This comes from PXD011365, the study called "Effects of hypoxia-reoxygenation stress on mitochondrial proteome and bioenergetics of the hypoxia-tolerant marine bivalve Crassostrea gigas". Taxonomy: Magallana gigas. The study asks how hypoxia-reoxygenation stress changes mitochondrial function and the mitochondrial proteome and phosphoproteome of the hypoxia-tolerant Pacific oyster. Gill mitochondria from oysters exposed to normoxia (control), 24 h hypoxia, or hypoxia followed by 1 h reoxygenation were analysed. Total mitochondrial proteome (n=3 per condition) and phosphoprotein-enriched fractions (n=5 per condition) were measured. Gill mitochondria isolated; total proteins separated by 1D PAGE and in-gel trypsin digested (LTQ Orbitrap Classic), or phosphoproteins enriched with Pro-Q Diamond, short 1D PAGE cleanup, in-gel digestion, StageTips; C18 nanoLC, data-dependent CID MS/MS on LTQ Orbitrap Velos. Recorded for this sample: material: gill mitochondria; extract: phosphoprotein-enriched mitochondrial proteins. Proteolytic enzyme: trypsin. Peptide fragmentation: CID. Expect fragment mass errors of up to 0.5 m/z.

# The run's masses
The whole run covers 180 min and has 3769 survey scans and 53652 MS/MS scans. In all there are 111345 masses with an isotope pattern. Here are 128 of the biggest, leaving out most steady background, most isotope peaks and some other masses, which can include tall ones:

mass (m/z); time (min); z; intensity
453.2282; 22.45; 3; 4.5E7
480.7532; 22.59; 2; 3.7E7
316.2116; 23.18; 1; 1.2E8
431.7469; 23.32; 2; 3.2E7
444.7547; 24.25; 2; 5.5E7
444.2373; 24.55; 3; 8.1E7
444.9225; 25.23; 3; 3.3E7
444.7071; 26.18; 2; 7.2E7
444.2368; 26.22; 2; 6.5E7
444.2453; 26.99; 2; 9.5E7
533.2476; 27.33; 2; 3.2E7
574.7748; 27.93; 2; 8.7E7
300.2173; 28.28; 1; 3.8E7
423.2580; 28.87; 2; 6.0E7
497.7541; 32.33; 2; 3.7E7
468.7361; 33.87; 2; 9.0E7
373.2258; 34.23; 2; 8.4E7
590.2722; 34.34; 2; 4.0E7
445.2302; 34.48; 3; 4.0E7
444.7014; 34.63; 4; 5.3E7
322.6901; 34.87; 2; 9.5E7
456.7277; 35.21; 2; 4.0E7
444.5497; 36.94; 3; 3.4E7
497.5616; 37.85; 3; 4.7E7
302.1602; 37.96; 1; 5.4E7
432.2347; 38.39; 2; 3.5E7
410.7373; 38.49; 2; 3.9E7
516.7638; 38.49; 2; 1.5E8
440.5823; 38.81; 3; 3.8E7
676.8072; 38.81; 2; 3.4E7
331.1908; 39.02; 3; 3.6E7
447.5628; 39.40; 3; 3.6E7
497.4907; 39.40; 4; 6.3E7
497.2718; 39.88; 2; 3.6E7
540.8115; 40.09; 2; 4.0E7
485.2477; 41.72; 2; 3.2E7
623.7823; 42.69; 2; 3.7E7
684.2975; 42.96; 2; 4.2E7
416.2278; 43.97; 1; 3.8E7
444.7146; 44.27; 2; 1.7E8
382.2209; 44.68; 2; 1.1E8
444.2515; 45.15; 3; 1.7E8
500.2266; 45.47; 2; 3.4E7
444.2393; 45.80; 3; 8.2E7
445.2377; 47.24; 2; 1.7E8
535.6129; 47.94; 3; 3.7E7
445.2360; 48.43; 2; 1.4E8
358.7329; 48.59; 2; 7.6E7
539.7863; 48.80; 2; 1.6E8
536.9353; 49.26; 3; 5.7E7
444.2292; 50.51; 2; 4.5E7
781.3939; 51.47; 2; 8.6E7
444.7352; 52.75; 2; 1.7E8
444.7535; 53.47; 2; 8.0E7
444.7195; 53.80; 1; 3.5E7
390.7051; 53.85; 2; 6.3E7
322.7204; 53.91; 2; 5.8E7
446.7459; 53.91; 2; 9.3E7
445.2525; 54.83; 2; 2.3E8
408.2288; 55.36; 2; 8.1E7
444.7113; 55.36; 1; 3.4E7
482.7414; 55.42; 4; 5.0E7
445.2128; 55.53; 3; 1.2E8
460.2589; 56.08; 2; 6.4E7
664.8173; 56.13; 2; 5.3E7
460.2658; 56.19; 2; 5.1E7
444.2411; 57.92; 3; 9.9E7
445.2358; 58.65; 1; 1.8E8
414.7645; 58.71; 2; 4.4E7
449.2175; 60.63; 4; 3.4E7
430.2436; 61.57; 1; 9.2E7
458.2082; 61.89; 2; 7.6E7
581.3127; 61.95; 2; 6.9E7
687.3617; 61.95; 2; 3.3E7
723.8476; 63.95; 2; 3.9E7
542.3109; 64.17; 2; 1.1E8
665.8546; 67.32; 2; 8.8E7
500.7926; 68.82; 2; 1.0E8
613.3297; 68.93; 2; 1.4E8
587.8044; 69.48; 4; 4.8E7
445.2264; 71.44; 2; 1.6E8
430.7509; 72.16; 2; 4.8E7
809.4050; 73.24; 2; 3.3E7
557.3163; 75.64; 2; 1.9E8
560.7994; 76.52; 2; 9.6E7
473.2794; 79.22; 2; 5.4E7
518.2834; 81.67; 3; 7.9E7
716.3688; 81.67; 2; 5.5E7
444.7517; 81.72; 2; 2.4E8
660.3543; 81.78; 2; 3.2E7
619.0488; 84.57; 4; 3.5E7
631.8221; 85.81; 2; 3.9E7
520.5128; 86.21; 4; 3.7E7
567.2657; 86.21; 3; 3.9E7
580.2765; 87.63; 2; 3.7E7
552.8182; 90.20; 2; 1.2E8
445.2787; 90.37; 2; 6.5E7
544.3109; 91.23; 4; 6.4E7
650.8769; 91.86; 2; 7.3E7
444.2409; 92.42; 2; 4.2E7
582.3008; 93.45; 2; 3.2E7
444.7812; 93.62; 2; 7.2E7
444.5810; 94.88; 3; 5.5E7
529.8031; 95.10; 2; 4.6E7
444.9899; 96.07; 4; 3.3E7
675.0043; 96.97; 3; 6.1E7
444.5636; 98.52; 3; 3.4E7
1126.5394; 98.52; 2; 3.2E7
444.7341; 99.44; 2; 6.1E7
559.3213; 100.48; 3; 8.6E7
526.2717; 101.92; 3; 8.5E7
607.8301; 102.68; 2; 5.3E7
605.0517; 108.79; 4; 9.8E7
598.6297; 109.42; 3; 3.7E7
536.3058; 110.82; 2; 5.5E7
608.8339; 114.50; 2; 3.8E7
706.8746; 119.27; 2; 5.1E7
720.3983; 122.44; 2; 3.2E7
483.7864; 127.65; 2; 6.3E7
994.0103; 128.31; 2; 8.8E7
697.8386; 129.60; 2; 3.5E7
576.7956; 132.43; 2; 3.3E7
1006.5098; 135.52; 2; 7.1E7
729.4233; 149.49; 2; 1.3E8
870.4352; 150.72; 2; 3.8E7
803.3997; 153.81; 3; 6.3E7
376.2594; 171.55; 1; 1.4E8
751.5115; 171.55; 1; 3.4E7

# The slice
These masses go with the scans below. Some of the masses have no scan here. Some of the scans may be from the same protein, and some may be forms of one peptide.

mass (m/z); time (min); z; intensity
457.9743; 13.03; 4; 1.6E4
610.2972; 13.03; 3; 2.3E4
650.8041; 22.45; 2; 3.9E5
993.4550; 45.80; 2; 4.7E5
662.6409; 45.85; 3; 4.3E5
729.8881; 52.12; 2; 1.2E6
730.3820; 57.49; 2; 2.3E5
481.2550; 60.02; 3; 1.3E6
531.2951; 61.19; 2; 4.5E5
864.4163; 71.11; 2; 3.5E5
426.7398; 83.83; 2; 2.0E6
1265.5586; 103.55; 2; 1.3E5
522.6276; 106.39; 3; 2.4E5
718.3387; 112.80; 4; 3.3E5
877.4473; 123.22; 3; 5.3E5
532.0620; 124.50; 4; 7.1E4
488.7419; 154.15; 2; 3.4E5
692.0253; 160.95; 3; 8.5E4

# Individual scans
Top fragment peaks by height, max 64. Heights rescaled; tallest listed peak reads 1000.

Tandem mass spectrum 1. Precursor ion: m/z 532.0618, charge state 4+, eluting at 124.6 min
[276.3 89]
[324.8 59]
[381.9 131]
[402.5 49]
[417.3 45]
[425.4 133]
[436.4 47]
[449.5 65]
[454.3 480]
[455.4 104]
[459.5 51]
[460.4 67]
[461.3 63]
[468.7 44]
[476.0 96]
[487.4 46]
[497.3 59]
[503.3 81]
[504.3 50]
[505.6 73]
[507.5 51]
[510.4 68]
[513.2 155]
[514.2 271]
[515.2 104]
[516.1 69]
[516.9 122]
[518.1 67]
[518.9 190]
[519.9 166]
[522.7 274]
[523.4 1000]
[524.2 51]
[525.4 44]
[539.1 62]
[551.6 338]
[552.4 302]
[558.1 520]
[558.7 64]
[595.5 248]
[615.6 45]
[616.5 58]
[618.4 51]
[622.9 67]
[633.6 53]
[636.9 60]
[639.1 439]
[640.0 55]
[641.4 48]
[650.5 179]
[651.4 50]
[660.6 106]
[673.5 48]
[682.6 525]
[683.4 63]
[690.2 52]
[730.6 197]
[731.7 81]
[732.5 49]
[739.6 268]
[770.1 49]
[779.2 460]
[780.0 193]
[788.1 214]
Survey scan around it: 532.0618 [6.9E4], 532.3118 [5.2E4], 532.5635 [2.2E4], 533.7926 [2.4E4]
Putative IDs:
#1 KPDIPPNSSIAYIIELVKK: 0.99
Source protein: peptidylprolyl isomerase (A0A8W8I0U9, Magallana gigas)
Peak annotations:
[276.3 89] b5^2
[324.8 59] n/a
[381.9 131] b7^2
[402.5 49] n/a
[417.3 45] n/a
[425.4 133] b8^2
[436.4 47] n/a
[449.5 65] n/a
[454.3 480] b4
[455.4 104] b4 iso1
[459.5 51] n/a
[460.4 67] n/a
[461.3 63] n/a
[468.7 44] n/a
[476.0 96] n/a
[487.4 46] y4
[497.3 59] n/a
[503.3 81] y8^2
[504.3 50] n/a
[505.6 73] n/a
[507.5 51] n/a
[510.4 68] n/a
[513.2 155] n/a
[514.2 271] n/a
[515.2 104] n/a
[516.1 69] n/a
[516.9 122] n/a
[518.1 67] n/a
[518.9 190] n/a
[519.9 166] n/a
[522.7 274] n/a
[523.4 1000] n/a
[524.2 51] n/a
[525.4 44] n/a
[539.1 62] n/a
[551.6 338] n/a
[552.4 302] n/a
[558.1 520] y15^3
[558.7 64] n/a
[595.5 248] y10^2
[615.6 45] n/a
[616.5 58] y5
[618.4 51] n/a
[622.9 67] n/a
[633.6 53] n/a
[636.9 60] n/a
[639.1 439] y11^2
[640.0 55] n/a
[641.4 48] n/a
[650.5 179] n/a
[651.4 50] n/a
[660.6 106] b18^3 or y18-H2O^3
[673.5 48] n/a
[682.6 525] y12^2
[683.4 63] n/a
[690.2 52] n/a
[730.6 197] y13-H2O^2
[731.7 81] n/a
[732.5 49] n/a
[739.6 268] y13^2
[770.1 49] n/a
[779.2 460] n/a
[780.0 193] n/a
[788.1 214] y14^2

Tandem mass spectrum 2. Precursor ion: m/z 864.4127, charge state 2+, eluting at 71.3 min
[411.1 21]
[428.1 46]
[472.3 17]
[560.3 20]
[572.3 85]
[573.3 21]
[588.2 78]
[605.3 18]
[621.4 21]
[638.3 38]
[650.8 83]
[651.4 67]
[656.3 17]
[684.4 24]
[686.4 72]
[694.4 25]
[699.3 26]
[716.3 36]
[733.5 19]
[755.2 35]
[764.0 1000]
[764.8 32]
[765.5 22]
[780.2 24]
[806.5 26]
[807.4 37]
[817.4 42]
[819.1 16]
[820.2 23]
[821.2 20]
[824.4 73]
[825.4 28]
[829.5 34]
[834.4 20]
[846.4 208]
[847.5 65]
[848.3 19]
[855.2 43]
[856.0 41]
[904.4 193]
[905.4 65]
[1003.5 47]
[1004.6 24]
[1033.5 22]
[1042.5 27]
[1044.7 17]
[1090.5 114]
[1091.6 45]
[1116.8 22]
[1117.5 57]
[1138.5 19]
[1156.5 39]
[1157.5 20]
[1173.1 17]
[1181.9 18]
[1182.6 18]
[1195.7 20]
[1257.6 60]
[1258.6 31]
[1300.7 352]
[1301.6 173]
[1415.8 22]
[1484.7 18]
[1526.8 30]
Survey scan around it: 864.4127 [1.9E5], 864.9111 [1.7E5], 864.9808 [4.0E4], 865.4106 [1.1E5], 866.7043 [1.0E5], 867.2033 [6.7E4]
Putative IDs:
#1 SNPEPISVSMNPDNVK: 0.99
Source protein: peptidylprolyl isomerase (A0A8W8I0U9, Magallana gigas)
Peak annotations:
[411.1 21] b4-NH3
[428.1 46] b4
[472.3 17] n/a
[560.3 20] n/a
[572.3 85] y5
[573.3 21] y5 iso1
[588.2 78] n/a
[605.3 18] n/a
[621.4 21] b6-NH3
[638.3 38] b6
[650.8 83] y12^2
[651.4 67] n/a
[656.3 17] n/a
[684.4 24] n/a
[686.4 72] y6
[694.4 25] n/a
[699.3 26] n/a
[716.3 36] n/a
[733.5 19] n/a
[755.2 35] n/a
[764.0 1000] y14^2
[764.8 32] n/a
[765.5 22] n/a
[780.2 24] n/a
[806.5 26] b8-H2O
[807.4 37] b8-NH3
[817.4 42] y7
[819.1 16] n/a
[820.2 23] n/a
[821.2 20] n/a
[824.4 73] b8
[825.4 28] b8 iso1
[829.5 34] n/a
[834.4 20] n/a
[846.4 208] n/a
[847.5 65] n/a
[848.3 19] n/a
[855.2 43] n/a
[856.0 41] n/a
[904.4 193] y8
[905.4 65] y8 iso1
[1003.5 47] y9
[1004.6 24] y9 iso1
[1033.5 22] n/a
[1042.5 27] b10
[1044.7 17] n/a
[1090.5 114] y10
[1091.6 45] y10 iso1
[1116.8 22] n/a
[1117.5 57] n/a
[1138.5 19] b11-H2O
[1156.5 39] b11
[1157.5 20] b11 iso1
[1173.1 17] n/a
[1181.9 18] n/a
[1182.6 18] n/a
[1195.7 20] n/a
[1257.6 60] n/a
[1258.6 31] n/a
[1300.7 352] y12
[1301.6 173] y12 iso1
[1415.8 22] n/a
[1484.7 18] n/a
[1526.8 30] y14

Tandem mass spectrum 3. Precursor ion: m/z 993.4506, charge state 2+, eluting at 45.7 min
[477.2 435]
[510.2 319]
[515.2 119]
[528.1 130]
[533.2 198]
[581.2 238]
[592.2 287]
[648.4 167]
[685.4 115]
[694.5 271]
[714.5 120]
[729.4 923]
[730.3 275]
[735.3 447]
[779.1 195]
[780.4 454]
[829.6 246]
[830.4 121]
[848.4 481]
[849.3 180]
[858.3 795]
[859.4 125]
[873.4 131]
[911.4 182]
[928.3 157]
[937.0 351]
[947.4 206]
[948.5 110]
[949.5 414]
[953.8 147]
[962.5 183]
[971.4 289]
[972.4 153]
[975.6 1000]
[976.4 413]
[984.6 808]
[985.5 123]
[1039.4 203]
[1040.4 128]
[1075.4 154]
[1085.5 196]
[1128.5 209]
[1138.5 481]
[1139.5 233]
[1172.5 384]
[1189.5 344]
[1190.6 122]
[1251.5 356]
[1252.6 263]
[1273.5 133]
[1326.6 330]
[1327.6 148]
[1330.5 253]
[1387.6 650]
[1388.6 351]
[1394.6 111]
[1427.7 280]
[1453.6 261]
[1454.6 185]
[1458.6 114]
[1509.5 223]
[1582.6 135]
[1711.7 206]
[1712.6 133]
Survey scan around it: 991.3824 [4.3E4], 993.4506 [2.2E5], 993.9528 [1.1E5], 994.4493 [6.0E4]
Putative IDs:
#1 [Acetyl]-ATNTETHNQVLSDEEQK: 0.90
Source protein: HSac2 domain-containing protein (CGI_10014127, K1PH90, Magallana gigas)
Peak annotations:
[477.2 435] n/a
[510.2 319] n/a
[515.2 119] y4-H2O
[528.1 130] n/a
[533.2 198] y4
[581.2 238] n/a
[592.2 287] n/a
[648.4 167] y5
[685.4 115] n/a
[694.5 271] n/a
[714.5 120] y12^2
[729.4 923] n/a
[730.3 275] n/a
[735.3 447] y6
[779.1 195] y13^2
[780.4 454] n/a
[829.6 246] y14^2
[830.4 121] n/a
[848.4 481] y7
[849.3 180] y7 iso1
[858.3 795] n/a
[859.4 125] n/a
[873.4 131] n/a
[911.4 182] b8
[928.3 157] n/a
[937.0 351] y16^2
[947.4 206] y8
[948.5 110] y8 iso1
[949.5 414] n/a
[953.8 147] n/a
[962.5 183] n/a
[971.4 289] n/a
[972.4 153] n/a
[975.6 1000] n/a
[976.4 413] n/a
[984.6 808] parent-H2O^2
[985.5 123] n/a
[1039.4 203] b9
[1040.4 128] b9 iso1
[1075.4 154] y9
[1085.5 196] n/a
[1128.5 209] n/a
[1138.5 481] b10
[1139.5 233] b10 iso1
[1172.5 384] y10-NH3
[1189.5 344] y10
[1190.6 122] y10 iso1
[1251.5 356] b11
[1252.6 263] b11 iso1
[1273.5 133] n/a
[1326.6 330] y11
[1327.6 148] y11 iso1
[1330.5 253] n/a
[1387.6 650] n/a
[1388.6 351] n/a
[1394.6 111] n/a
[1427.7 280] y12
[1453.6 261] b13
[1454.6 185] b13 iso1
[1458.6 114] n/a
[1509.5 223] n/a
[1582.6 135] b14
[1711.7 206] b15
[1712.6 133] b15 iso1

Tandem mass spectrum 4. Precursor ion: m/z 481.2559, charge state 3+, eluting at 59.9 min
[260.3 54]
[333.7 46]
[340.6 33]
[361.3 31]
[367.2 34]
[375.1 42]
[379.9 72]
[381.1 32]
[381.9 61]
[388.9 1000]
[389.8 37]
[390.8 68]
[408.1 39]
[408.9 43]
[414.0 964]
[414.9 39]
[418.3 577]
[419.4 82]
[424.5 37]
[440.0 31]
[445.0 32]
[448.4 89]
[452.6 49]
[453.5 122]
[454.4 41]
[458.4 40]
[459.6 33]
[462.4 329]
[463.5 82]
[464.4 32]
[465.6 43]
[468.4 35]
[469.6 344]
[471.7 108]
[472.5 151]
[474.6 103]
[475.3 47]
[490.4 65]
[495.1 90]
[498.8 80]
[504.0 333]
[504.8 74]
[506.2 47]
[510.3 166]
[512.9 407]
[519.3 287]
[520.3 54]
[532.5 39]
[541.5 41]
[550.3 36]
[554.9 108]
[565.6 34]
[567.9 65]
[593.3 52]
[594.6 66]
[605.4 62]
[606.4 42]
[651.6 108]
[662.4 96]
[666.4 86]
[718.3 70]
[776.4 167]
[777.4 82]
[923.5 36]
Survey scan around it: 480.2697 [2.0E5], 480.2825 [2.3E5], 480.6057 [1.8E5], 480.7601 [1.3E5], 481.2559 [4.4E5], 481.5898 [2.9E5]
Putative IDs:
#1 SPHLAGVNFTGSVR: 0.99
Source protein: Multifunctional fusion protein (CGI_10003285, K1RGD1, Magallana gigas)
Peak annotations:
[260.3 54] n/a
[333.7 46] n/a
[340.6 33] n/a
[361.3 31] y3
[367.2 34] n/a
[375.1 42] n/a
[379.9 72] n/a
[381.1 32] n/a
[381.9 61] n/a
[388.9 1000] b8^2
[389.8 37] n/a
[390.8 68] y7^2
[408.1 39] n/a
[408.9 43] n/a
[414.0 964] n/a
[414.9 39] n/a
[418.3 577] y4
[419.4 82] y4 iso1
[424.5 37] n/a
[440.0 31] n/a
[445.0 32] n/a
[448.4 89] n/a
[452.6 49] n/a
[453.5 122] n/a
[454.4 41] n/a
[458.4 40] n/a
[459.6 33] n/a
[462.4 329] b9^2
[463.5 82] n/a
[464.4 32] n/a
[465.6 43] n/a
[468.4 35] n/a
[469.6 344] n/a
[471.7 108] n/a
[472.5 151] n/a
[474.6 103] n/a
[475.3 47] n/a
[490.4 65] n/a
[495.1 90] n/a
[498.8 80] n/a
[504.0 333] y10^2 or b10-H2O^2
[504.8 74] n/a
[506.2 47] b5
[510.3 166] n/a
[512.9 407] b10^2
[519.3 287] y5
[520.3 54] y5 iso1
[532.5 39] n/a
[541.5 41] b11^2
[550.3 36] n/a
[554.9 108] n/a
[565.6 34] n/a
[567.9 65] n/a
[593.3 52] n/a
[594.6 66] n/a
[605.4 62] n/a
[606.4 42] n/a
[651.6 108] n/a
[662.4 96] b7
[666.4 86] y6
[718.3 70] n/a
[776.4 167] b8
[777.4 82] b8 iso1
[923.5 36] b9

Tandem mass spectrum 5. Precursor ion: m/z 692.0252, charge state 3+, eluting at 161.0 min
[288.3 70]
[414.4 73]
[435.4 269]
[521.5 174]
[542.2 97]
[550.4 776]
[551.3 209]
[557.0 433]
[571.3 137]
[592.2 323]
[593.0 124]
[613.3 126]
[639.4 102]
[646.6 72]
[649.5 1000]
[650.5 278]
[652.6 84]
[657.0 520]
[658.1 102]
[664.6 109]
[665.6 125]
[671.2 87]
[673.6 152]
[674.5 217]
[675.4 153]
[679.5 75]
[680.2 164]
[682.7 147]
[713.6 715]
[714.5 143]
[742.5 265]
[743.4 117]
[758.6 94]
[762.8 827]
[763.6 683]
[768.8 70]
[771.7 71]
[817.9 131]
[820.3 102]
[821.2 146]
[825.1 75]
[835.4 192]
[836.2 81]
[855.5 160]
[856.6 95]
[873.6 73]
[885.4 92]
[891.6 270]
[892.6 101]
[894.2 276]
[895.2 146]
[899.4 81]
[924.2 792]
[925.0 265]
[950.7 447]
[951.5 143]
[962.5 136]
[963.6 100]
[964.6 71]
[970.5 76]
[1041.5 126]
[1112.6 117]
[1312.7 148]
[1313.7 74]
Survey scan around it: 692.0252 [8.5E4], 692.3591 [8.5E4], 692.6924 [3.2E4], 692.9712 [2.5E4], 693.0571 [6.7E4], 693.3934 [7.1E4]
Putative IDs:
#1 NIWQAEIDAAAELVDFLR: 0.99
Source protein: Multifunctional fusion protein (CGI_10003285, K1RGD1, Magallana gigas)
Peak annotations:
[288.3 70] y2
[414.4 73] b3
[435.4 269] y3
[521.5 174] b9^2
[542.2 97] b4
[550.4 776] y4
[551.3 209] y4 iso1
[557.0 433] b10^2
[571.3 137] n/a
[592.2 323] b11^2
[593.0 124] n/a
[613.3 126] b5
[639.4 102] n/a
[646.6 72] n/a
[649.5 1000] y5
[650.5 278] y5 iso1
[652.6 84] n/a
[657.0 520] b12^2
[658.1 102] n/a
[664.6 109] n/a
[665.6 125] n/a
[671.2 87] n/a
[673.6 152] n/a
[674.5 217] n/a
[675.4 153] n/a
[679.5 75] n/a
[680.2 164] n/a
[682.7 147] n/a
[713.6 715] b13^2
[714.5 143] n/a
[742.5 265] b6
[743.4 117] b6 iso1
[758.6 94] n/a
[762.8 827] b14^2 or y6
[763.6 683] n/a
[768.8 70] n/a
[771.7 71] n/a
[817.9 131] n/a
[820.3 102] n/a
[821.2 146] n/a
[825.1 75] n/a
[835.4 192] n/a
[836.2 81] n/a
[855.5 160] b7
[856.6 95] b7 iso1
[873.6 73] y7-H2O
[885.4 92] n/a
[891.6 270] y7
[892.6 101] y7 iso1
[894.2 276] b16^2
[895.2 146] n/a
[899.4 81] n/a
[924.2 792] y16^2
[925.0 265] n/a
[950.7 447] b17^2
[951.5 143] n/a
[962.5 136] y8
[963.6 100] y8 iso1
[964.6 71] n/a
[970.5 76] b8
[1041.5 126] b9
[1112.6 117] b10
[1312.7 148] b12
[1313.7 74] b12 iso1

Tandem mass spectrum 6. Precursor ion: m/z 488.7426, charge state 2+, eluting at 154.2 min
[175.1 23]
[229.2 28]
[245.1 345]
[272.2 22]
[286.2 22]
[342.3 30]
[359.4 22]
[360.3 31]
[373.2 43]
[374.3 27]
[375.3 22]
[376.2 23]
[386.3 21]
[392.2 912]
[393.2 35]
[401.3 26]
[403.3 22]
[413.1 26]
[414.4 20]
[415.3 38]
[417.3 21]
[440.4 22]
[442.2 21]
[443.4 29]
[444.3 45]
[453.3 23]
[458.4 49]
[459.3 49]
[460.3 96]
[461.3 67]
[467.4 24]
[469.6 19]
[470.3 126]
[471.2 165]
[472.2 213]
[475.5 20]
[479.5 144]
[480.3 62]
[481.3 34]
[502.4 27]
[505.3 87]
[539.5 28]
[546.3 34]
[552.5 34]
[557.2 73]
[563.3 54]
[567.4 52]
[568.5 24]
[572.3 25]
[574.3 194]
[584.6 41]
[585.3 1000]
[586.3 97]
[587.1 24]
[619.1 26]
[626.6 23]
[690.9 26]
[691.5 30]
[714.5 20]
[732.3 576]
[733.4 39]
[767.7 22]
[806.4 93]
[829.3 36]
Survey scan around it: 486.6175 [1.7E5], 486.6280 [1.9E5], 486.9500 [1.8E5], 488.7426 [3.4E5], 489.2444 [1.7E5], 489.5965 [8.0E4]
Putative IDs:
#1 GLDWLFPE: 0.99
Source protein: Mitochondrial carnitine/acylcarnitine carrier protein (A0A8W8LW95, Magallana gigas)
Peak annotations:
[175.1 23] n/a
[229.2 28] n/a
[245.1 345] y2
[272.2 22] n/a
[286.2 22] b3
[342.3 30] n/a
[359.4 22] n/a
[360.3 31] n/a
[373.2 43] n/a
[374.3 27] n/a
[375.3 22] n/a
[376.2 23] n/a
[386.3 21] n/a
[392.2 912] y3
[393.2 35] y3 iso1
[401.3 26] n/a
[403.3 22] n/a
[413.1 26] n/a
[414.4 20] n/a
[415.3 38] n/a
[417.3 21] n/a
[440.4 22] n/a
[442.2 21] n/a
[443.4 29] n/a
[444.3 45] n/a
[453.3 23] n/a
[458.4 49] n/a
[459.3 49] n/a
[460.3 96] n/a
[461.3 67] n/a
[467.4 24] n/a
[469.6 19] n/a
[470.3 126] n/a
[471.2 165] n/a
[472.2 213] b4
[475.5 20] n/a
[479.5 144] parent-H2O^2
[480.3 62] n/a
[481.3 34] n/a
[502.4 27] n/a
[505.3 87] y4
[539.5 28] n/a
[546.3 34] n/a
[552.5 34] n/a
[557.2 73] n/a
[563.3 54] n/a
[567.4 52] b5-H2O
[568.5 24] b5-H2O iso1
[572.3 25] n/a
[574.3 194] n/a
[584.6 41] n/a
[585.3 1000] b5
[586.3 97] b5 iso1
[587.1 24] n/a
[619.1 26] n/a
[626.6 23] n/a
[690.9 26] n/a
[691.5 30] n/a
[714.5 20] b6-H2O
[732.3 576] b6
[733.4 39] b6 iso1
[767.7 22] n/a
[806.4 93] y6
[829.3 36] n/a

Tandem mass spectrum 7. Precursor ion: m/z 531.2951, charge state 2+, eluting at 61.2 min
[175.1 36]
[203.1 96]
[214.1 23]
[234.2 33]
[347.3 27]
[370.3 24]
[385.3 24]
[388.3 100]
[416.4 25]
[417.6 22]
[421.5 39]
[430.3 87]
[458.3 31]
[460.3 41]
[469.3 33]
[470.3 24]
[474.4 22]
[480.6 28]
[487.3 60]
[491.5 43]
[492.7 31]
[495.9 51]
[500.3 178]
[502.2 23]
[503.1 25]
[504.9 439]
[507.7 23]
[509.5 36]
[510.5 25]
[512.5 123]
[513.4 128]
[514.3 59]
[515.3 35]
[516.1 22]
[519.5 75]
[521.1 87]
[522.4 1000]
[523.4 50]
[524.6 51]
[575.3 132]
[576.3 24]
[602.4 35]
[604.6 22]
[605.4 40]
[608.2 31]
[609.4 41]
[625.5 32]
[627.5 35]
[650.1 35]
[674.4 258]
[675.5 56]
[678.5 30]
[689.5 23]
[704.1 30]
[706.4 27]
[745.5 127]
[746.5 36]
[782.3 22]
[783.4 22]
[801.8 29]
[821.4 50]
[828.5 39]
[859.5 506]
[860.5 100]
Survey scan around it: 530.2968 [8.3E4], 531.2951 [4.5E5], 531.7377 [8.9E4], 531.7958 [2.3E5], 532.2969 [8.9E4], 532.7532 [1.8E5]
Putative IDs:
#1 TTNAVN[Deamidated]LLSK: 0.99
Source protein: Novel STAND NTPase 3 domain-containing protein (CGI_10026128, K1QTJ2, Magallana gigas)
Peak annotations:
[175.1 36] a2
[203.1 96] b2
[214.1 23] n/a
[234.2 33] y2
[347.3 27] y3
[370.3 24] n/a
[385.3 24] n/a
[388.3 100] b4
[416.4 25] n/a
[417.6 22] n/a
[421.5 39] n/a
[430.3 87] y8^2
[458.3 31] n/a
[460.3 41] y4
[469.3 33] b5-H2O
[470.3 24] n/a
[474.4 22] n/a
[480.6 28] n/a
[487.3 60] b5
[491.5 43] n/a
[492.7 31] n/a
[495.9 51] n/a
[500.3 178] n/a
[502.2 23] n/a
[503.1 25] n/a
[504.9 439] n/a
[507.7 23] n/a
[509.5 36] n/a
[510.5 25] n/a
[512.5 123] n/a
[513.4 128] n/a
[514.3 59] n/a
[515.3 35] n/a
[516.1 22] n/a
[519.5 75] n/a
[521.1 87] n/a
[522.4 1000] parent-H2O^2
[523.4 50] n/a
[524.6 51] n/a
[575.3 132] y5
[576.3 24] y5 iso1
[602.4 35] b6
[604.6 22] n/a
[605.4 40] n/a
[608.2 31] n/a
[609.4 41] n/a
[625.5 32] n/a
[627.5 35] n/a
[650.1 35] n/a
[674.4 258] y6
[675.5 56] y6 iso1
[678.5 30] n/a
[689.5 23] n/a
[704.1 30] n/a
[706.4 27] n/a
[745.5 127] y7
[746.5 36] y7 iso1
[782.3 22] n/a
[783.4 22] n/a
[801.8 29] n/a
[821.4 50] n/a
[828.5 39] b8
[859.5 506] y8
[860.5 100] y8 iso1

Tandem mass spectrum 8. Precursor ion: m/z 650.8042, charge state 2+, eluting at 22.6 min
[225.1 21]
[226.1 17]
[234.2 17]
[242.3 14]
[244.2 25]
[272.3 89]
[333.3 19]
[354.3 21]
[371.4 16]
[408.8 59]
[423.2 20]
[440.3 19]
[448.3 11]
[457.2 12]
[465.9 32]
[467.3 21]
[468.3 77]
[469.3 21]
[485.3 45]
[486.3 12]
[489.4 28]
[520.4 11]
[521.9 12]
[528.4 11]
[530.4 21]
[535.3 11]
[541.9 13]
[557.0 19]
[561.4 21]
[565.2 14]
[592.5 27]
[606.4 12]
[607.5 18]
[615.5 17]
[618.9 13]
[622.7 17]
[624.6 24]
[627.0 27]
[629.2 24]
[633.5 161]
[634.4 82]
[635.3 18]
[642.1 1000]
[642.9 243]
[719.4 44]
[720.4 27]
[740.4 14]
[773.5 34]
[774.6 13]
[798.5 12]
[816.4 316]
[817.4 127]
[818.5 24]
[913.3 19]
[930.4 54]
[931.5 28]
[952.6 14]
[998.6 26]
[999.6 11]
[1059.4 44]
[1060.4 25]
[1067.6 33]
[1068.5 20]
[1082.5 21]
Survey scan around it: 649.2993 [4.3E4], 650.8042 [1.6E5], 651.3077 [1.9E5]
Putative IDs:
#1 QLENPPSSDGEK: 0.99
Source protein: a variant or close relative of Novel STAND NTPase 3 domain-containing protein (CGI_10026128, K1QTJ2, Magallana gigas)
Peak annotations:
[225.1 21] b2-NH3
[226.1 17] n/a
[234.2 17] n/a
[242.3 14] n/a
[244.2 25] n/a
[272.3 89] n/a
[333.3 19] n/a
[354.3 21] b3-NH3
[371.4 16] n/a
[408.8 59] y8^2
[423.2 20] n/a
[440.3 19] n/a
[448.3 11] n/a
[457.2 12] n/a
[465.9 32] y9^2
[467.3 21] b4-H2O
[468.3 77] b4-NH3
[469.3 21] b4-NH3 iso1
[485.3 45] b4
[486.3 12] b4 iso1
[489.4 28] n/a
[520.4 11] n/a
[521.9 12] n/a
[528.4 11] n/a
[530.4 21] y10^2
[535.3 11] n/a
[541.9 13] n/a
[557.0 19] n/a
[561.4 21] n/a
[565.2 14] n/a
[592.5 27] n/a
[606.4 12] n/a
[607.5 18] n/a
[615.5 17] n/a
[618.9 13] n/a
[622.7 17] n/a
[624.6 24] n/a
[627.0 27] n/a
[629.2 24] n/a
[633.5 161] n/a
[634.4 82] n/a
[635.3 18] n/a
[642.1 1000] parent-H2O^2
[642.9 243] n/a
[719.4 44] y7
[720.4 27] y7 iso1
[740.4 14] n/a
[773.5 34] n/a
[774.6 13] n/a
[798.5 12] n/a
[816.4 316] y8
[817.4 127] y8 iso1
[818.5 24] n/a
[913.3 19] n/a
[930.4 54] y9
[931.5 28] y9 iso1
[952.6 14] n/a
[998.6 26] n/a
[999.6 11] n/a
[1059.4 44] y10
[1060.4 25] y10 iso1
[1067.6 33] n/a
[1068.5 20] n/a
[1082.5 21] n/a

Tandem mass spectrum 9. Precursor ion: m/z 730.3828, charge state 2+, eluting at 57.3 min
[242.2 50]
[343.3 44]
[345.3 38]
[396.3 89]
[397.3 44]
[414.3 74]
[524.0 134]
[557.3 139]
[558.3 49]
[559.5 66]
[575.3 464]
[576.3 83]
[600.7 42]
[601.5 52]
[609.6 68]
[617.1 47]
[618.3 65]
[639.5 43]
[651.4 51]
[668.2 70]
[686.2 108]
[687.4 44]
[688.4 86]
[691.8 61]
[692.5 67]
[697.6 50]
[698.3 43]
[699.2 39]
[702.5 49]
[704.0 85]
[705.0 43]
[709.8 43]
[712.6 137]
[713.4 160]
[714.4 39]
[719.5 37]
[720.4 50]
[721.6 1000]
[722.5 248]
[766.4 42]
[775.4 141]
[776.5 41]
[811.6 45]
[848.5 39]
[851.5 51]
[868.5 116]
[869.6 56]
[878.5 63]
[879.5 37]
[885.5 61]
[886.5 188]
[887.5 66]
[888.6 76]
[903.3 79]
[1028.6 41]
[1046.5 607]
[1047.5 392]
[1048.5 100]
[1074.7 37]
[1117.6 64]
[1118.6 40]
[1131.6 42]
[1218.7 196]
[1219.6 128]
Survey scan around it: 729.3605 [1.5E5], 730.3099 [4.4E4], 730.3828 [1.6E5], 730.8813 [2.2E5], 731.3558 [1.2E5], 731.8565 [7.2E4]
Putative IDs:
#1 LQTAPAGTYPN[Deamidated]GIR: 0.95
Source protein: Mitochondrial carnitine/acylcarnitine carrier protein (A0A8W8LW95, Magallana gigas)
Peak annotations:
[242.2 50] b2
[343.3 44] b3
[345.3 38] y3
[396.3 89] b4-H2O
[397.3 44] n/a
[414.3 74] b4
[524.0 134] y10^2
[557.3 139] y5
[558.3 49] y5 iso1
[559.5 66] n/a
[575.3 464] n/a
[576.3 83] n/a
[600.7 42] n/a
[601.5 52] n/a
[609.6 68] n/a
[617.1 47] n/a
[618.3 65] n/a
[639.5 43] n/a
[651.4 51] n/a
[668.2 70] n/a
[686.2 108] n/a
[687.4 44] n/a
[688.4 86] n/a
[691.8 61] n/a
[692.5 67] n/a
[697.6 50] n/a
[698.3 43] n/a
[699.2 39] n/a
[702.5 49] y6-H2O
[704.0 85] n/a
[705.0 43] n/a
[709.8 43] n/a
[712.6 137] n/a
[713.4 160] n/a
[714.4 39] n/a
[719.5 37] n/a
[720.4 50] y6
[721.6 1000] parent-H2O^2
[722.5 248] n/a
[766.4 42] n/a
[775.4 141] n/a
[776.5 41] n/a
[811.6 45] n/a
[848.5 39] n/a
[851.5 51] n/a
[868.5 116] n/a
[869.6 56] n/a
[878.5 63] y8
[879.5 37] y8 iso1
[885.5 61] b9-H2O
[886.5 188] b9-NH3
[887.5 66] b9-NH3 iso1
[888.6 76] n/a
[903.3 79] n/a
[1028.6 41] y10-H2O
[1046.5 607] y10
[1047.5 392] y10 iso1
[1048.5 100] n/a
[1074.7 37] n/a
[1117.6 64] y11
[1118.6 40] y11 iso1
[1131.6 42] n/a
[1218.7 196] y12
[1219.6 128] y12 iso1

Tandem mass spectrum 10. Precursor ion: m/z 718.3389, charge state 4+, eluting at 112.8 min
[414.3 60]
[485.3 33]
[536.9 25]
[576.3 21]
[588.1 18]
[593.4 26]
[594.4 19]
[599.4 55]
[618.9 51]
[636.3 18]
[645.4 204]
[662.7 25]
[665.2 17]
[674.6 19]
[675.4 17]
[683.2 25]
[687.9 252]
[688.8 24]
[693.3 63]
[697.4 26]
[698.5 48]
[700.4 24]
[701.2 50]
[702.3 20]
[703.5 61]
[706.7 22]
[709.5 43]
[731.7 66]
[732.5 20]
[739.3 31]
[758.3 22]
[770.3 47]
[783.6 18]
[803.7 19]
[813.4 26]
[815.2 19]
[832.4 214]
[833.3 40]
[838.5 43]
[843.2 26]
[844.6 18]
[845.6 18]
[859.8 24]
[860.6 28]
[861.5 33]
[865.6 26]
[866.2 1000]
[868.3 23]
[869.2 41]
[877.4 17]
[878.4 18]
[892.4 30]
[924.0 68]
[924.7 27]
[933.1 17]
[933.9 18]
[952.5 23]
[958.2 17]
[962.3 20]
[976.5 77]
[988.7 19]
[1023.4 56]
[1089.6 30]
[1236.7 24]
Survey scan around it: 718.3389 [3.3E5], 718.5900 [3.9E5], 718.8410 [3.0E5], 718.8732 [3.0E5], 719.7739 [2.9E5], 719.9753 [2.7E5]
Putative IDs:
#1 TC[Propionamide]TGEDAEKEEEEYLDILGNGSLKR: 0.65
Source protein: peptidylprolyl isomerase (A0A8W8I0U9, Magallana gigas), if the peptide is right
Peak annotations:
[414.3 60] n/a
[485.3 33] y4-H2O
[536.9 25] n/a
[576.3 21] n/a
[588.1 18] n/a
[593.4 26] n/a
[594.4 19] n/a
[599.4 55] n/a
[618.9 51] n/a
[636.3 18] n/a
[645.4 204] n/a
[662.7 25] n/a
[665.2 17] n/a
[674.6 19] n/a
[675.4 17] n/a
[683.2 25] n/a
[687.9 252] n/a
[688.8 24] n/a
[693.3 63] n/a
[697.4 26] b12^2
[698.5 48] n/a
[700.4 24] n/a
[701.2 50] n/a
[702.3 20] n/a
[703.5 61] n/a
[706.7 22] n/a
[709.5 43] n/a
[731.7 66] n/a
[732.5 20] n/a
[739.3 31] n/a
[758.3 22] n/a
[770.3 47] n/a
[783.6 18] n/a
[803.7 19] n/a
[813.4 26] n/a
[815.2 19] n/a
[832.4 214] y22^3
[833.3 40] n/a
[838.5 43] n/a
[843.2 26] n/a
[844.6 18] n/a
[845.6 18] n/a
[859.8 24] n/a
[860.6 28] n/a
[861.5 33] n/a
[865.6 26] n/a
[866.2 1000] y23^3
[868.3 23] n/a
[869.2 41] n/a
[877.4 17] n/a
[878.4 18] n/a
[892.4 30] n/a
[924.0 68] n/a
[924.7 27] n/a
[933.1 17] n/a
[933.9 18] n/a
[952.5 23] n/a
[958.2 17] n/a
[962.3 20] n/a
[976.5 77] n/a
[988.7 19] n/a
[1023.4 56] n/a
[1089.6 30] n/a
[1236.7 24] n/a

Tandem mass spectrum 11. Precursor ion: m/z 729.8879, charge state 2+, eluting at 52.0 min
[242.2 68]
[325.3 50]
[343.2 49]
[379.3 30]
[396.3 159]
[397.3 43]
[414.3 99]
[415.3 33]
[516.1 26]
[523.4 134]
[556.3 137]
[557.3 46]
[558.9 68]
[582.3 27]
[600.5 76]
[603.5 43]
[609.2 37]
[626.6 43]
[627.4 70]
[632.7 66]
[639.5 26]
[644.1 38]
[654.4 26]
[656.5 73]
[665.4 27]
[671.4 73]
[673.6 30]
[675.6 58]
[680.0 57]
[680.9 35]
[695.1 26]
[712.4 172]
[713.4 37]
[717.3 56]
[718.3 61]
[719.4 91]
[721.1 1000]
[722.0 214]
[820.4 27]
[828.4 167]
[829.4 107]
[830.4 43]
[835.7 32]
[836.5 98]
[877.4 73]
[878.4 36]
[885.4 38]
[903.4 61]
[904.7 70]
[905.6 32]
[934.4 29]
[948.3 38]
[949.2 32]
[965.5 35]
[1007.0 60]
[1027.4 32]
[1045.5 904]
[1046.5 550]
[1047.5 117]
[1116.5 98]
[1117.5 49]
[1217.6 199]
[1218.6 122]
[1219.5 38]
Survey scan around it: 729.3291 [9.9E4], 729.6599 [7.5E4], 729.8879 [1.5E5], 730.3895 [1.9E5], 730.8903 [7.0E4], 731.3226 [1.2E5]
Compared with scan 9, the neutral mass is about 0.99 Da lighter. The peaks in common include that scan's b2, b3 and b4.
Putative IDs:
#1 LQTAPAGTYPNGIR: 0.99
Source protein: Mitochondrial carnitine/acylcarnitine carrier protein (A0A8W8LW95, Magallana gigas)
Peak annotations:
[242.2 68] b2
[325.3 50] b3-H2O
[343.2 49] b3
[379.3 30] n/a
[396.3 159] b4-H2O
[397.3 43] n/a
[414.3 99] b4
[415.3 33] b4 iso1
[516.1 26] n/a
[523.4 134] y10^2
[556.3 137] y5
[557.3 46] y5 iso1
[558.9 68] y11^2
[582.3 27] b6
[600.5 76] n/a
[603.5 43] n/a
[609.2 37] n/a
[626.6 43] n/a
[627.4 70] n/a
[632.7 66] n/a
[639.5 26] n/a
[644.1 38] n/a
[654.4 26] n/a
[656.5 73] n/a
[665.4 27] n/a
[671.4 73] n/a
[673.6 30] n/a
[675.6 58] n/a
[680.0 57] n/a
[680.9 35] n/a
[695.1 26] n/a
[712.4 172] a8
[713.4 37] n/a
[717.3 56] n/a
[718.3 61] n/a
[719.4 91] y6
[721.1 1000] parent-H2O^2
[722.0 214] n/a
[820.4 27] y7
[828.4 167] n/a
[829.4 107] n/a
[830.4 43] n/a
[835.7 32] n/a
[836.5 98] n/a
[877.4 73] y8
[878.4 36] y8 iso1
[885.4 38] b9-H2O
[903.4 61] b9
[904.7 70] n/a
[905.6 32] n/a
[934.4 29] n/a
[948.3 38] n/a
[949.2 32] n/a
[965.5 35] n/a
[1007.0 60] n/a
[1027.4 32] y10-H2O
[1045.5 904] y10
[1046.5 550] y10 iso1
[1047.5 117] n/a
[1116.5 98] y11
[1117.5 49] y11 iso1
[1217.6 199] y12
[1218.6 122] y12 iso1
[1219.5 38] n/a

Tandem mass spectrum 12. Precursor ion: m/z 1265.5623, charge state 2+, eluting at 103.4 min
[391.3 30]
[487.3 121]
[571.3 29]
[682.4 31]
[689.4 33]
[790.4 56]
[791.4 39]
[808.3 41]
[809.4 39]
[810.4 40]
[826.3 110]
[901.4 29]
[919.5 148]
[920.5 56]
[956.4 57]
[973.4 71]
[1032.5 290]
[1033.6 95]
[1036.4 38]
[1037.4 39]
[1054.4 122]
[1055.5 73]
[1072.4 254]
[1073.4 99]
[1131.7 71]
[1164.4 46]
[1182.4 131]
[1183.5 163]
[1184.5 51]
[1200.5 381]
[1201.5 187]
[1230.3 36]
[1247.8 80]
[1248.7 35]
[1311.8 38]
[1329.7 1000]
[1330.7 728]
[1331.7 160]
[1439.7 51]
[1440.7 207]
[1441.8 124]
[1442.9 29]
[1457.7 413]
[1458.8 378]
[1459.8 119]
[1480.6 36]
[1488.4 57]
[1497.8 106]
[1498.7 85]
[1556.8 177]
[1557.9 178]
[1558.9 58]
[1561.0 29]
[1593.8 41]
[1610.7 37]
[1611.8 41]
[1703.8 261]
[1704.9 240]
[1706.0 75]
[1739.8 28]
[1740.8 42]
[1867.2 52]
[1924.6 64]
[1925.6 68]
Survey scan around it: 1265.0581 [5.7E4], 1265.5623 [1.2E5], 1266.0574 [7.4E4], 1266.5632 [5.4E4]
Putative IDs:
#1 C[Carbamidomethyl]DDSQGYFVQPTVIETSDPQDK as its M+1 isotope: 0.99
Source protein: Multifunctional fusion protein (CGI_10003285, K1RGD1, Magallana gigas)
Peak annotations:
[391.3 30] b3
[487.3 121] y4
[571.3 29] n/a
[682.4 31] n/a
[689.4 33] y6
[790.4 56] y7
[791.4 39] n/a
[808.3 41] b7-H2O
[809.4 39] n/a
[810.4 40] n/a
[826.3 110] b7
[901.4 29] y8-H2O
[919.5 148] y8
[920.5 56] y8 iso1
[956.4 57] b8-NH3
[973.4 71] b8
[1032.5 290] y9
[1033.6 95] y9 iso1
[1036.4 38] n/a
[1037.4 39] n/a
[1054.4 122] b9-H2O
[1055.5 73] n/a
[1072.4 254] b9
[1073.4 99] b9 iso1
[1131.7 71] y10
[1164.4 46] n/a
[1182.4 131] b10-H2O
[1183.5 163] b10-NH3
[1184.5 51] b10-NH3 iso1
[1200.5 381] b10
[1201.5 187] b10 iso1
[1230.3 36] n/a
[1247.8 80] n/a
[1248.7 35] n/a
[1311.8 38] y12-H2O
[1329.7 1000] y12
[1330.7 728] y12 iso1
[1331.7 160] n/a
[1439.7 51] y13-H2O
[1440.7 207] y13-NH3
[1441.8 124] y13-NH3 iso1
[1442.9 29] n/a
[1457.7 413] y13
[1458.8 378] y13 iso1
[1459.8 119] n/a
[1480.6 36] b13-NH3
[1488.4 57] n/a
[1497.8 106] b13
[1498.7 85] b13 iso1
[1556.8 177] y14
[1557.9 178] y14 iso1
[1558.9 58] n/a
[1561.0 29] n/a
[1593.8 41] b14-NH3
[1610.7 37] b14
[1611.8 41] b14 iso1
[1703.8 261] y15
[1704.9 240] y15 iso1
[1706.0 75] n/a
[1739.8 28] b15
[1740.8 42] n/a
[1867.2 52] n/a
[1924.6 64] n/a
[1925.6 68] n/a

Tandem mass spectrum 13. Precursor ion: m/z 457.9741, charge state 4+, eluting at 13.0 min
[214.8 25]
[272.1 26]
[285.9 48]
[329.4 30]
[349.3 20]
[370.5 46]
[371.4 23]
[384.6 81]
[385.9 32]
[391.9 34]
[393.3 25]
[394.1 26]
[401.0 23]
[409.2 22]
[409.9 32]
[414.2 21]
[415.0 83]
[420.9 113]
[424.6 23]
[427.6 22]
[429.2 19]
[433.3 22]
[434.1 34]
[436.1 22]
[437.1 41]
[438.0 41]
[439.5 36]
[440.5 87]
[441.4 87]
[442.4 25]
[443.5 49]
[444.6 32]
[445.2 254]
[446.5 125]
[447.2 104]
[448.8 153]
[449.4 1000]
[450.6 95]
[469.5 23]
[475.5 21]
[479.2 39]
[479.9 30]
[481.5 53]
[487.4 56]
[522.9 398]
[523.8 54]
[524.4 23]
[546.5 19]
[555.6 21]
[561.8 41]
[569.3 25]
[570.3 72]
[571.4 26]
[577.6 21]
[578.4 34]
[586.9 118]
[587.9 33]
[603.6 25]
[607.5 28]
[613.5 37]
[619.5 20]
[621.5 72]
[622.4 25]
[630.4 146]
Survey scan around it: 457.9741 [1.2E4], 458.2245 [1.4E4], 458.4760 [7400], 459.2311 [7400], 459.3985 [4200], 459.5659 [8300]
Putative IDs:
#1 KLQAESQSEKDM[Oxidation]YQK: 0.99
Source protein: peptidylprolyl isomerase (A0A8W8I0U9, Magallana gigas)
Peak annotations:
[214.8 25] n/a
[272.1 26] n/a
[285.9 48] n/a
[329.4 30] n/a
[349.3 20] n/a
[370.5 46] n/a
[371.4 23] n/a
[384.6 81] n/a
[385.9 32] n/a
[391.9 34] n/a
[393.3 25] n/a
[394.1 26] n/a
[401.0 23] n/a
[409.2 22] n/a
[409.9 32] n/a
[414.2 21] n/a
[415.0 83] y6^2 or y10-H2O^3
[420.9 113] y10^3
[424.6 23] n/a
[427.6 22] n/a
[429.2 19] n/a
[433.3 22] n/a
[434.1 34] n/a
[436.1 22] n/a
[437.1 41] n/a
[438.0 41] n/a
[439.5 36] n/a
[440.5 87] n/a
[441.4 87] n/a
[442.4 25] n/a
[443.5 49] n/a
[444.6 32] n/a
[445.2 254] n/a
[446.5 125] n/a
[447.2 104] n/a
[448.8 153] n/a
[449.4 1000] n/a
[450.6 95] n/a
[469.5 23] n/a
[475.5 21] n/a
[479.2 39] n/a
[479.9 30] n/a
[481.5 53] n/a
[487.4 56] n/a
[522.9 398] y8^2
[523.8 54] n/a
[524.4 23] n/a
[546.5 19] n/a
[555.6 21] n/a
[561.8 41] n/a
[569.3 25] n/a
[570.3 72] b5
[571.4 26] b5 iso1
[577.6 21] n/a
[578.4 34] n/a
[586.9 118] y9^2
[587.9 33] n/a
[603.6 25] n/a
[607.5 28] n/a
[613.5 37] n/a
[619.5 20] n/a
[621.5 72] n/a
[622.4 25] n/a
[630.4 146] y10^2

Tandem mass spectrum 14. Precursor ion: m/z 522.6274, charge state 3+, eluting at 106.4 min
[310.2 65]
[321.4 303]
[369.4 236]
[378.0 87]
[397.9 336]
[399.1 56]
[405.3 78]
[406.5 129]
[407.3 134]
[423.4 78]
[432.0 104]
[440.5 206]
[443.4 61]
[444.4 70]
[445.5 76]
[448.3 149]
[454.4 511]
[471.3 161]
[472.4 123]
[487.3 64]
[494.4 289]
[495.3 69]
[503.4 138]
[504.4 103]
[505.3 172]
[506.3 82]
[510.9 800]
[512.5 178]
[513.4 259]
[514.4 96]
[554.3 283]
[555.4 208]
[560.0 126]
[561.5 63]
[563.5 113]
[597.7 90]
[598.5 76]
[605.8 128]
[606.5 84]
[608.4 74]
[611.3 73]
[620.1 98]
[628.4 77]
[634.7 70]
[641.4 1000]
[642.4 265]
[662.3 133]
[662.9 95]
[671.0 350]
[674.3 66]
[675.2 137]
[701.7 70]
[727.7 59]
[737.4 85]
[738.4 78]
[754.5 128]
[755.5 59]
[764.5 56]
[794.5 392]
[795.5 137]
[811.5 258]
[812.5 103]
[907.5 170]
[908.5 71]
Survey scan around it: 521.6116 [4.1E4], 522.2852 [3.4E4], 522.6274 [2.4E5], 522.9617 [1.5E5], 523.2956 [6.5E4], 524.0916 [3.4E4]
Putative IDs:
#1 ELLRNEGIFALYK: 0.99
Source protein: Mitochondrial carnitine/acylcarnitine carrier protein (A0A8W8LW95, Magallana gigas)
Peak annotations:
[310.2 65] y2
[321.4 303] y5^2
[369.4 236] n/a
[378.0 87] y6^2
[397.9 336] n/a
[399.1 56] n/a
[405.3 78] y3-H2O
[406.5 129] y7^2
[407.3 134] n/a
[423.4 78] y3
[432.0 104] n/a
[440.5 206] n/a
[443.4 61] n/a
[444.4 70] n/a
[445.5 76] n/a
[448.3 149] n/a
[454.4 511] b8-H2O^2
[471.3 161] y8^2
[472.4 123] n/a
[487.3 64] n/a
[494.4 289] y4
[495.3 69] n/a
[503.4 138] n/a
[504.4 103] n/a
[505.3 172] n/a
[506.3 82] n/a
[510.9 800] n/a
[512.5 178] b4
[513.4 259] n/a
[514.4 96] n/a
[554.3 283] n/a
[555.4 208] n/a
[560.0 126] n/a
[561.5 63] n/a
[563.5 113] b10-H2O^2
[597.7 90] n/a
[598.5 76] n/a
[605.8 128] y10^2
[606.5 84] n/a
[608.4 74] b5-H2O
[611.3 73] n/a
[620.1 98] n/a
[628.4 77] n/a
[634.7 70] n/a
[641.4 1000] y5
[642.4 265] y5 iso1
[662.3 133] y11^2
[662.9 95] n/a
[671.0 350] n/a
[674.3 66] n/a
[675.2 137] n/a
[701.7 70] n/a
[727.7 59] n/a
[737.4 85] b6-H2O or y6-NH3
[738.4 78] n/a
[754.5 128] y6
[755.5 59] n/a
[764.5 56] n/a
[794.5 392] b7-H2O or y7-NH3
[795.5 137] n/a
[811.5 258] y7
[812.5 103] n/a
[907.5 170] n/a
[908.5 71] n/a

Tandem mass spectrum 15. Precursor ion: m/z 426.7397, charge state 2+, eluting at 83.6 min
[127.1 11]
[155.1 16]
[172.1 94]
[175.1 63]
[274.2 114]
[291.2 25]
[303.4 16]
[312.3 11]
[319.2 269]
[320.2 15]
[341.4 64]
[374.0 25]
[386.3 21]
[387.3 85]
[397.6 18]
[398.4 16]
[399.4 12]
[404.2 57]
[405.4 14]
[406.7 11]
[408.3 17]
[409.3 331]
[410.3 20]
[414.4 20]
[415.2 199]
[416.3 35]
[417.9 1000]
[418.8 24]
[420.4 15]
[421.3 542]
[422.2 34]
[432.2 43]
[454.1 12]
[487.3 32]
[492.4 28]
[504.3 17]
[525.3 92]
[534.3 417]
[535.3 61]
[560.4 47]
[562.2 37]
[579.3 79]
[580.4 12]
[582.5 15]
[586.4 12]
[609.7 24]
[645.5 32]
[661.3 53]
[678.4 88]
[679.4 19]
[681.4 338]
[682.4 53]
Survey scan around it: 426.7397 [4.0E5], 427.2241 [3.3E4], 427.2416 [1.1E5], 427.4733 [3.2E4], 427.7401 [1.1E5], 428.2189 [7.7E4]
Putative IDs:
#1 GNFLFVR: 0.99
Source protein: peptidylprolyl isomerase (A0A8W8I0U9, Magallana gigas)
Peak annotations:
[127.1 11] n/a
[155.1 16] n/a
[172.1 94] b2
[175.1 63] y1
[274.2 114] y2
[291.2 25] a3
[303.4 16] n/a
[312.3 11] n/a
[319.2 269] b3
[320.2 15] n/a
[341.4 64] y5^2
[374.0 25] n/a
[386.3 21] n/a
[387.3 85] n/a
[397.6 18] n/a
[398.4 16] n/a
[399.4 12] n/a
[404.2 57] n/a
[405.4 14] n/a
[406.7 11] n/a
[408.3 17] n/a
[409.3 331] n/a
[410.3 20] n/a
[414.4 20] n/a
[415.2 199] b4-NH3
[416.3 35] b4-NH3 iso1
[417.9 1000] parent-H2O^2
[418.8 24] n/a
[420.4 15] n/a
[421.3 542] y3
[422.2 34] y3 iso1
[432.2 43] b4
[454.1 12] n/a
[487.3 32] n/a
[492.4 28] n/a
[504.3 17] n/a
[525.3 92] n/a
[534.3 417] y4
[535.3 61] y4 iso1
[560.4 47] n/a
[562.2 37] n/a
[579.3 79] b5
[580.4 12] b5 iso1
[582.5 15] n/a
[586.4 12] n/a
[609.7 24] n/a
[645.5 32] n/a
[661.3 53] b6-NH3
[678.4 88] b6
[679.4 19] b6 iso1
[681.4 338] y5
[682.4 53] y5 iso1

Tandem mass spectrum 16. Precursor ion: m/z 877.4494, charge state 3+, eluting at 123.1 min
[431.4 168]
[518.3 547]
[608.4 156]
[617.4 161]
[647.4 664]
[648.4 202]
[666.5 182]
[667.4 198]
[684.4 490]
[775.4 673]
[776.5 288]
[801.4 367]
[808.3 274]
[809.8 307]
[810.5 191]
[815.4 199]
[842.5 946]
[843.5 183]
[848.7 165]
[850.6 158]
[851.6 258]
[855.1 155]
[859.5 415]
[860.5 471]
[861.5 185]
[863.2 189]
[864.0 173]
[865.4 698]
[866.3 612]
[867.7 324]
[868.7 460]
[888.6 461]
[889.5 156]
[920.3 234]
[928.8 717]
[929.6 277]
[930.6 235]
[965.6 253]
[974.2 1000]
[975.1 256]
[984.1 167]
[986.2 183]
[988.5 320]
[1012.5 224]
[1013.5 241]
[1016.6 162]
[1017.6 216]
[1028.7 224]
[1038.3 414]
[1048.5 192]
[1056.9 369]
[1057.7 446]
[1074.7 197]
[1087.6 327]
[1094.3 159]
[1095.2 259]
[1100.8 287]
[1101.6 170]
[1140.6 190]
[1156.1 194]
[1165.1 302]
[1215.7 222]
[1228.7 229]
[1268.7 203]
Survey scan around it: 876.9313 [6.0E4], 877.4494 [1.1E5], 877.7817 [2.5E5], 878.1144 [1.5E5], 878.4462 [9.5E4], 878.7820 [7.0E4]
Putative IDs:
#1 LNSQLQSLQQQFQAQLQESQQR: 0.99
Source protein: Golgi integral membrane protein 4 (A0A8W8KD71, Magallana gigas)
Peak annotations:
[431.4 168] y3
[518.3 547] y4
[608.4 156] y10^2
[617.4 161] n/a
[647.4 664] y5
[648.4 202] y5 iso1
[666.5 182] n/a
[667.4 198] b6-NH3
[684.4 490] b6
[775.4 673] y6
[776.5 288] y6 iso1
[801.4 367] n/a
[808.3 274] b14^2
[809.8 307] y13^2
[810.5 191] n/a
[815.4 199] n/a
[842.5 946] n/a
[843.5 183] n/a
[848.7 165] n/a
[850.6 158] n/a
[851.6 258] n/a
[855.1 155] n/a
[859.5 415] n/a
[860.5 471] n/a
[861.5 185] n/a
[863.2 189] b15-H2O^2
[864.0 173] n/a
[865.4 698] n/a
[866.3 612] n/a
[867.7 324] n/a
[868.7 460] n/a
[888.6 461] y7
[889.5 156] y7 iso1
[920.3 234] n/a
[928.8 717] b16^2
[929.6 277] n/a
[930.6 235] n/a
[965.6 253] n/a
[974.2 1000] y16^2
[975.1 256] n/a
[984.1 167] n/a
[986.2 183] n/a
[988.5 320] n/a
[1012.5 224] b9
[1013.5 241] n/a
[1016.6 162] y8
[1017.6 216] n/a
[1028.7 224] n/a
[1038.3 414] y17^2
[1048.5 192] n/a
[1056.9 369] n/a
[1057.7 446] n/a
[1074.7 197] n/a
[1087.6 327] y9
[1094.3 159] n/a
[1095.2 259] n/a
[1100.8 287] b19^2
[1101.6 170] n/a
[1140.6 190] b10
[1156.1 194] n/a
[1165.1 302] n/a
[1215.7 222] y10
[1228.7 229] b21^2
[1268.7 203] b11

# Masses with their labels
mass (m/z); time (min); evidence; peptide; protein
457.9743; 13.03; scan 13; KLQAESQSEKDM[Oxidation]YQK; peptidylprolyl isomerase (A0A8W8I0U9)
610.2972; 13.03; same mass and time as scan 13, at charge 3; KLQAESQSEKDM[Oxidation]YQK; peptidylprolyl isomerase (A0A8W8I0U9)
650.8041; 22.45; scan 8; QLENPPSSDGEK; a variant or close relative of Novel STAND NTPase 3 domain-containing protein (K1QTJ2)
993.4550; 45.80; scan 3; [Acetyl]-ATNTETHNQVLSDEEQK; HSac2 domain-containing protein (K1PH90)
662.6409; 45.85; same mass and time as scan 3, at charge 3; [Acetyl]-ATNTETHNQVLSDEEQK; HSac2 domain-containing protein (K1PH90)
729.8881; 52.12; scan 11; LQTAPAGTYPNGIR; Mitochondrial carnitine/acylcarnitine carrier protein (A0A8W8LW95)
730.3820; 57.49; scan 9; LQTAPAGTYPN[Deamidated]GIR; Mitochondrial carnitine/acylcarnitine carrier protein (A0A8W8LW95)
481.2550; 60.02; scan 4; SPHLAGVNFTGSVR; Multifunctional fusion protein (K1RGD1)
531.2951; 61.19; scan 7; TTNAVN[Deamidated]LLSK; Novel STAND NTPase 3 domain-containing protein (K1QTJ2)
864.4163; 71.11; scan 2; SNPEPISVSMNPDNVK; peptidylprolyl isomerase (A0A8W8I0U9)
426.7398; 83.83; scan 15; GNFLFVR; peptidylprolyl isomerase (A0A8W8I0U9)
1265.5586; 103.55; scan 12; C[Carbamidomethyl]DDSQGYFVQPTVIETSDPQDK as its M+1 isotope; Multifunctional fusion protein (K1RGD1)
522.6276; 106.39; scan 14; ELLRNEGIFALYK; Mitochondrial carnitine/acylcarnitine carrier protein (A0A8W8LW95)
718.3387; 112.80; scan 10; TC[Propionamide]TGEDAEKEEEEYLDILGNGSLKR (uncertain); peptidylprolyl isomerase (A0A8W8I0U9), if the peptide is right
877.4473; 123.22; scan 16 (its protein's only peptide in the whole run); LNSQLQSLQQQFQAQLQESQQR; Golgi integral membrane protein 4 (A0A8W8KD71) (rests on one peptide)
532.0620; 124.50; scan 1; KPDIPPNSSIAYIIELVKK; peptidylprolyl isomerase (A0A8W8I0U9)
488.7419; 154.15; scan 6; GLDWLFPE; Mitochondrial carnitine/acylcarnitine carrier protein (A0A8W8LW95)
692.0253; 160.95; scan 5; NIWQAEIDAAAELVDFLR; Multifunctional fusion protein (K1RGD1)

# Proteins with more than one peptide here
- Scans 1, 2, 13 and 15: 4 peptides of peptidylprolyl isomerase (A0A8W8I0U9, Magallana gigas). These scans cover residues 140-155, 277-295, 320-326 and 443-457 of its 504 residues. Scan 10 may belong here too.
- Scans 4, 5 and 12: 3 peptides of Multifunctional fusion protein (CGI_10003285, K1RGD1, Magallana gigas). These scans cover residues 159-176, 282-295 and 426-447 of its 568 residues.
- Scans 6, 9, 11 and 14: 3 peptides of Mitochondrial carnitine/acylcarnitine carrier protein (A0A8W8LW95, Magallana gigas). These scans cover residues 233-246, 251-263 and 289-296 of its 296 residues.
- Scans 7 and 8: 2 peptides of Novel STAND NTPase 3 domain-containing protein (CGI_10026128, K1QTJ2, Magallana gigas) or of its close relatives.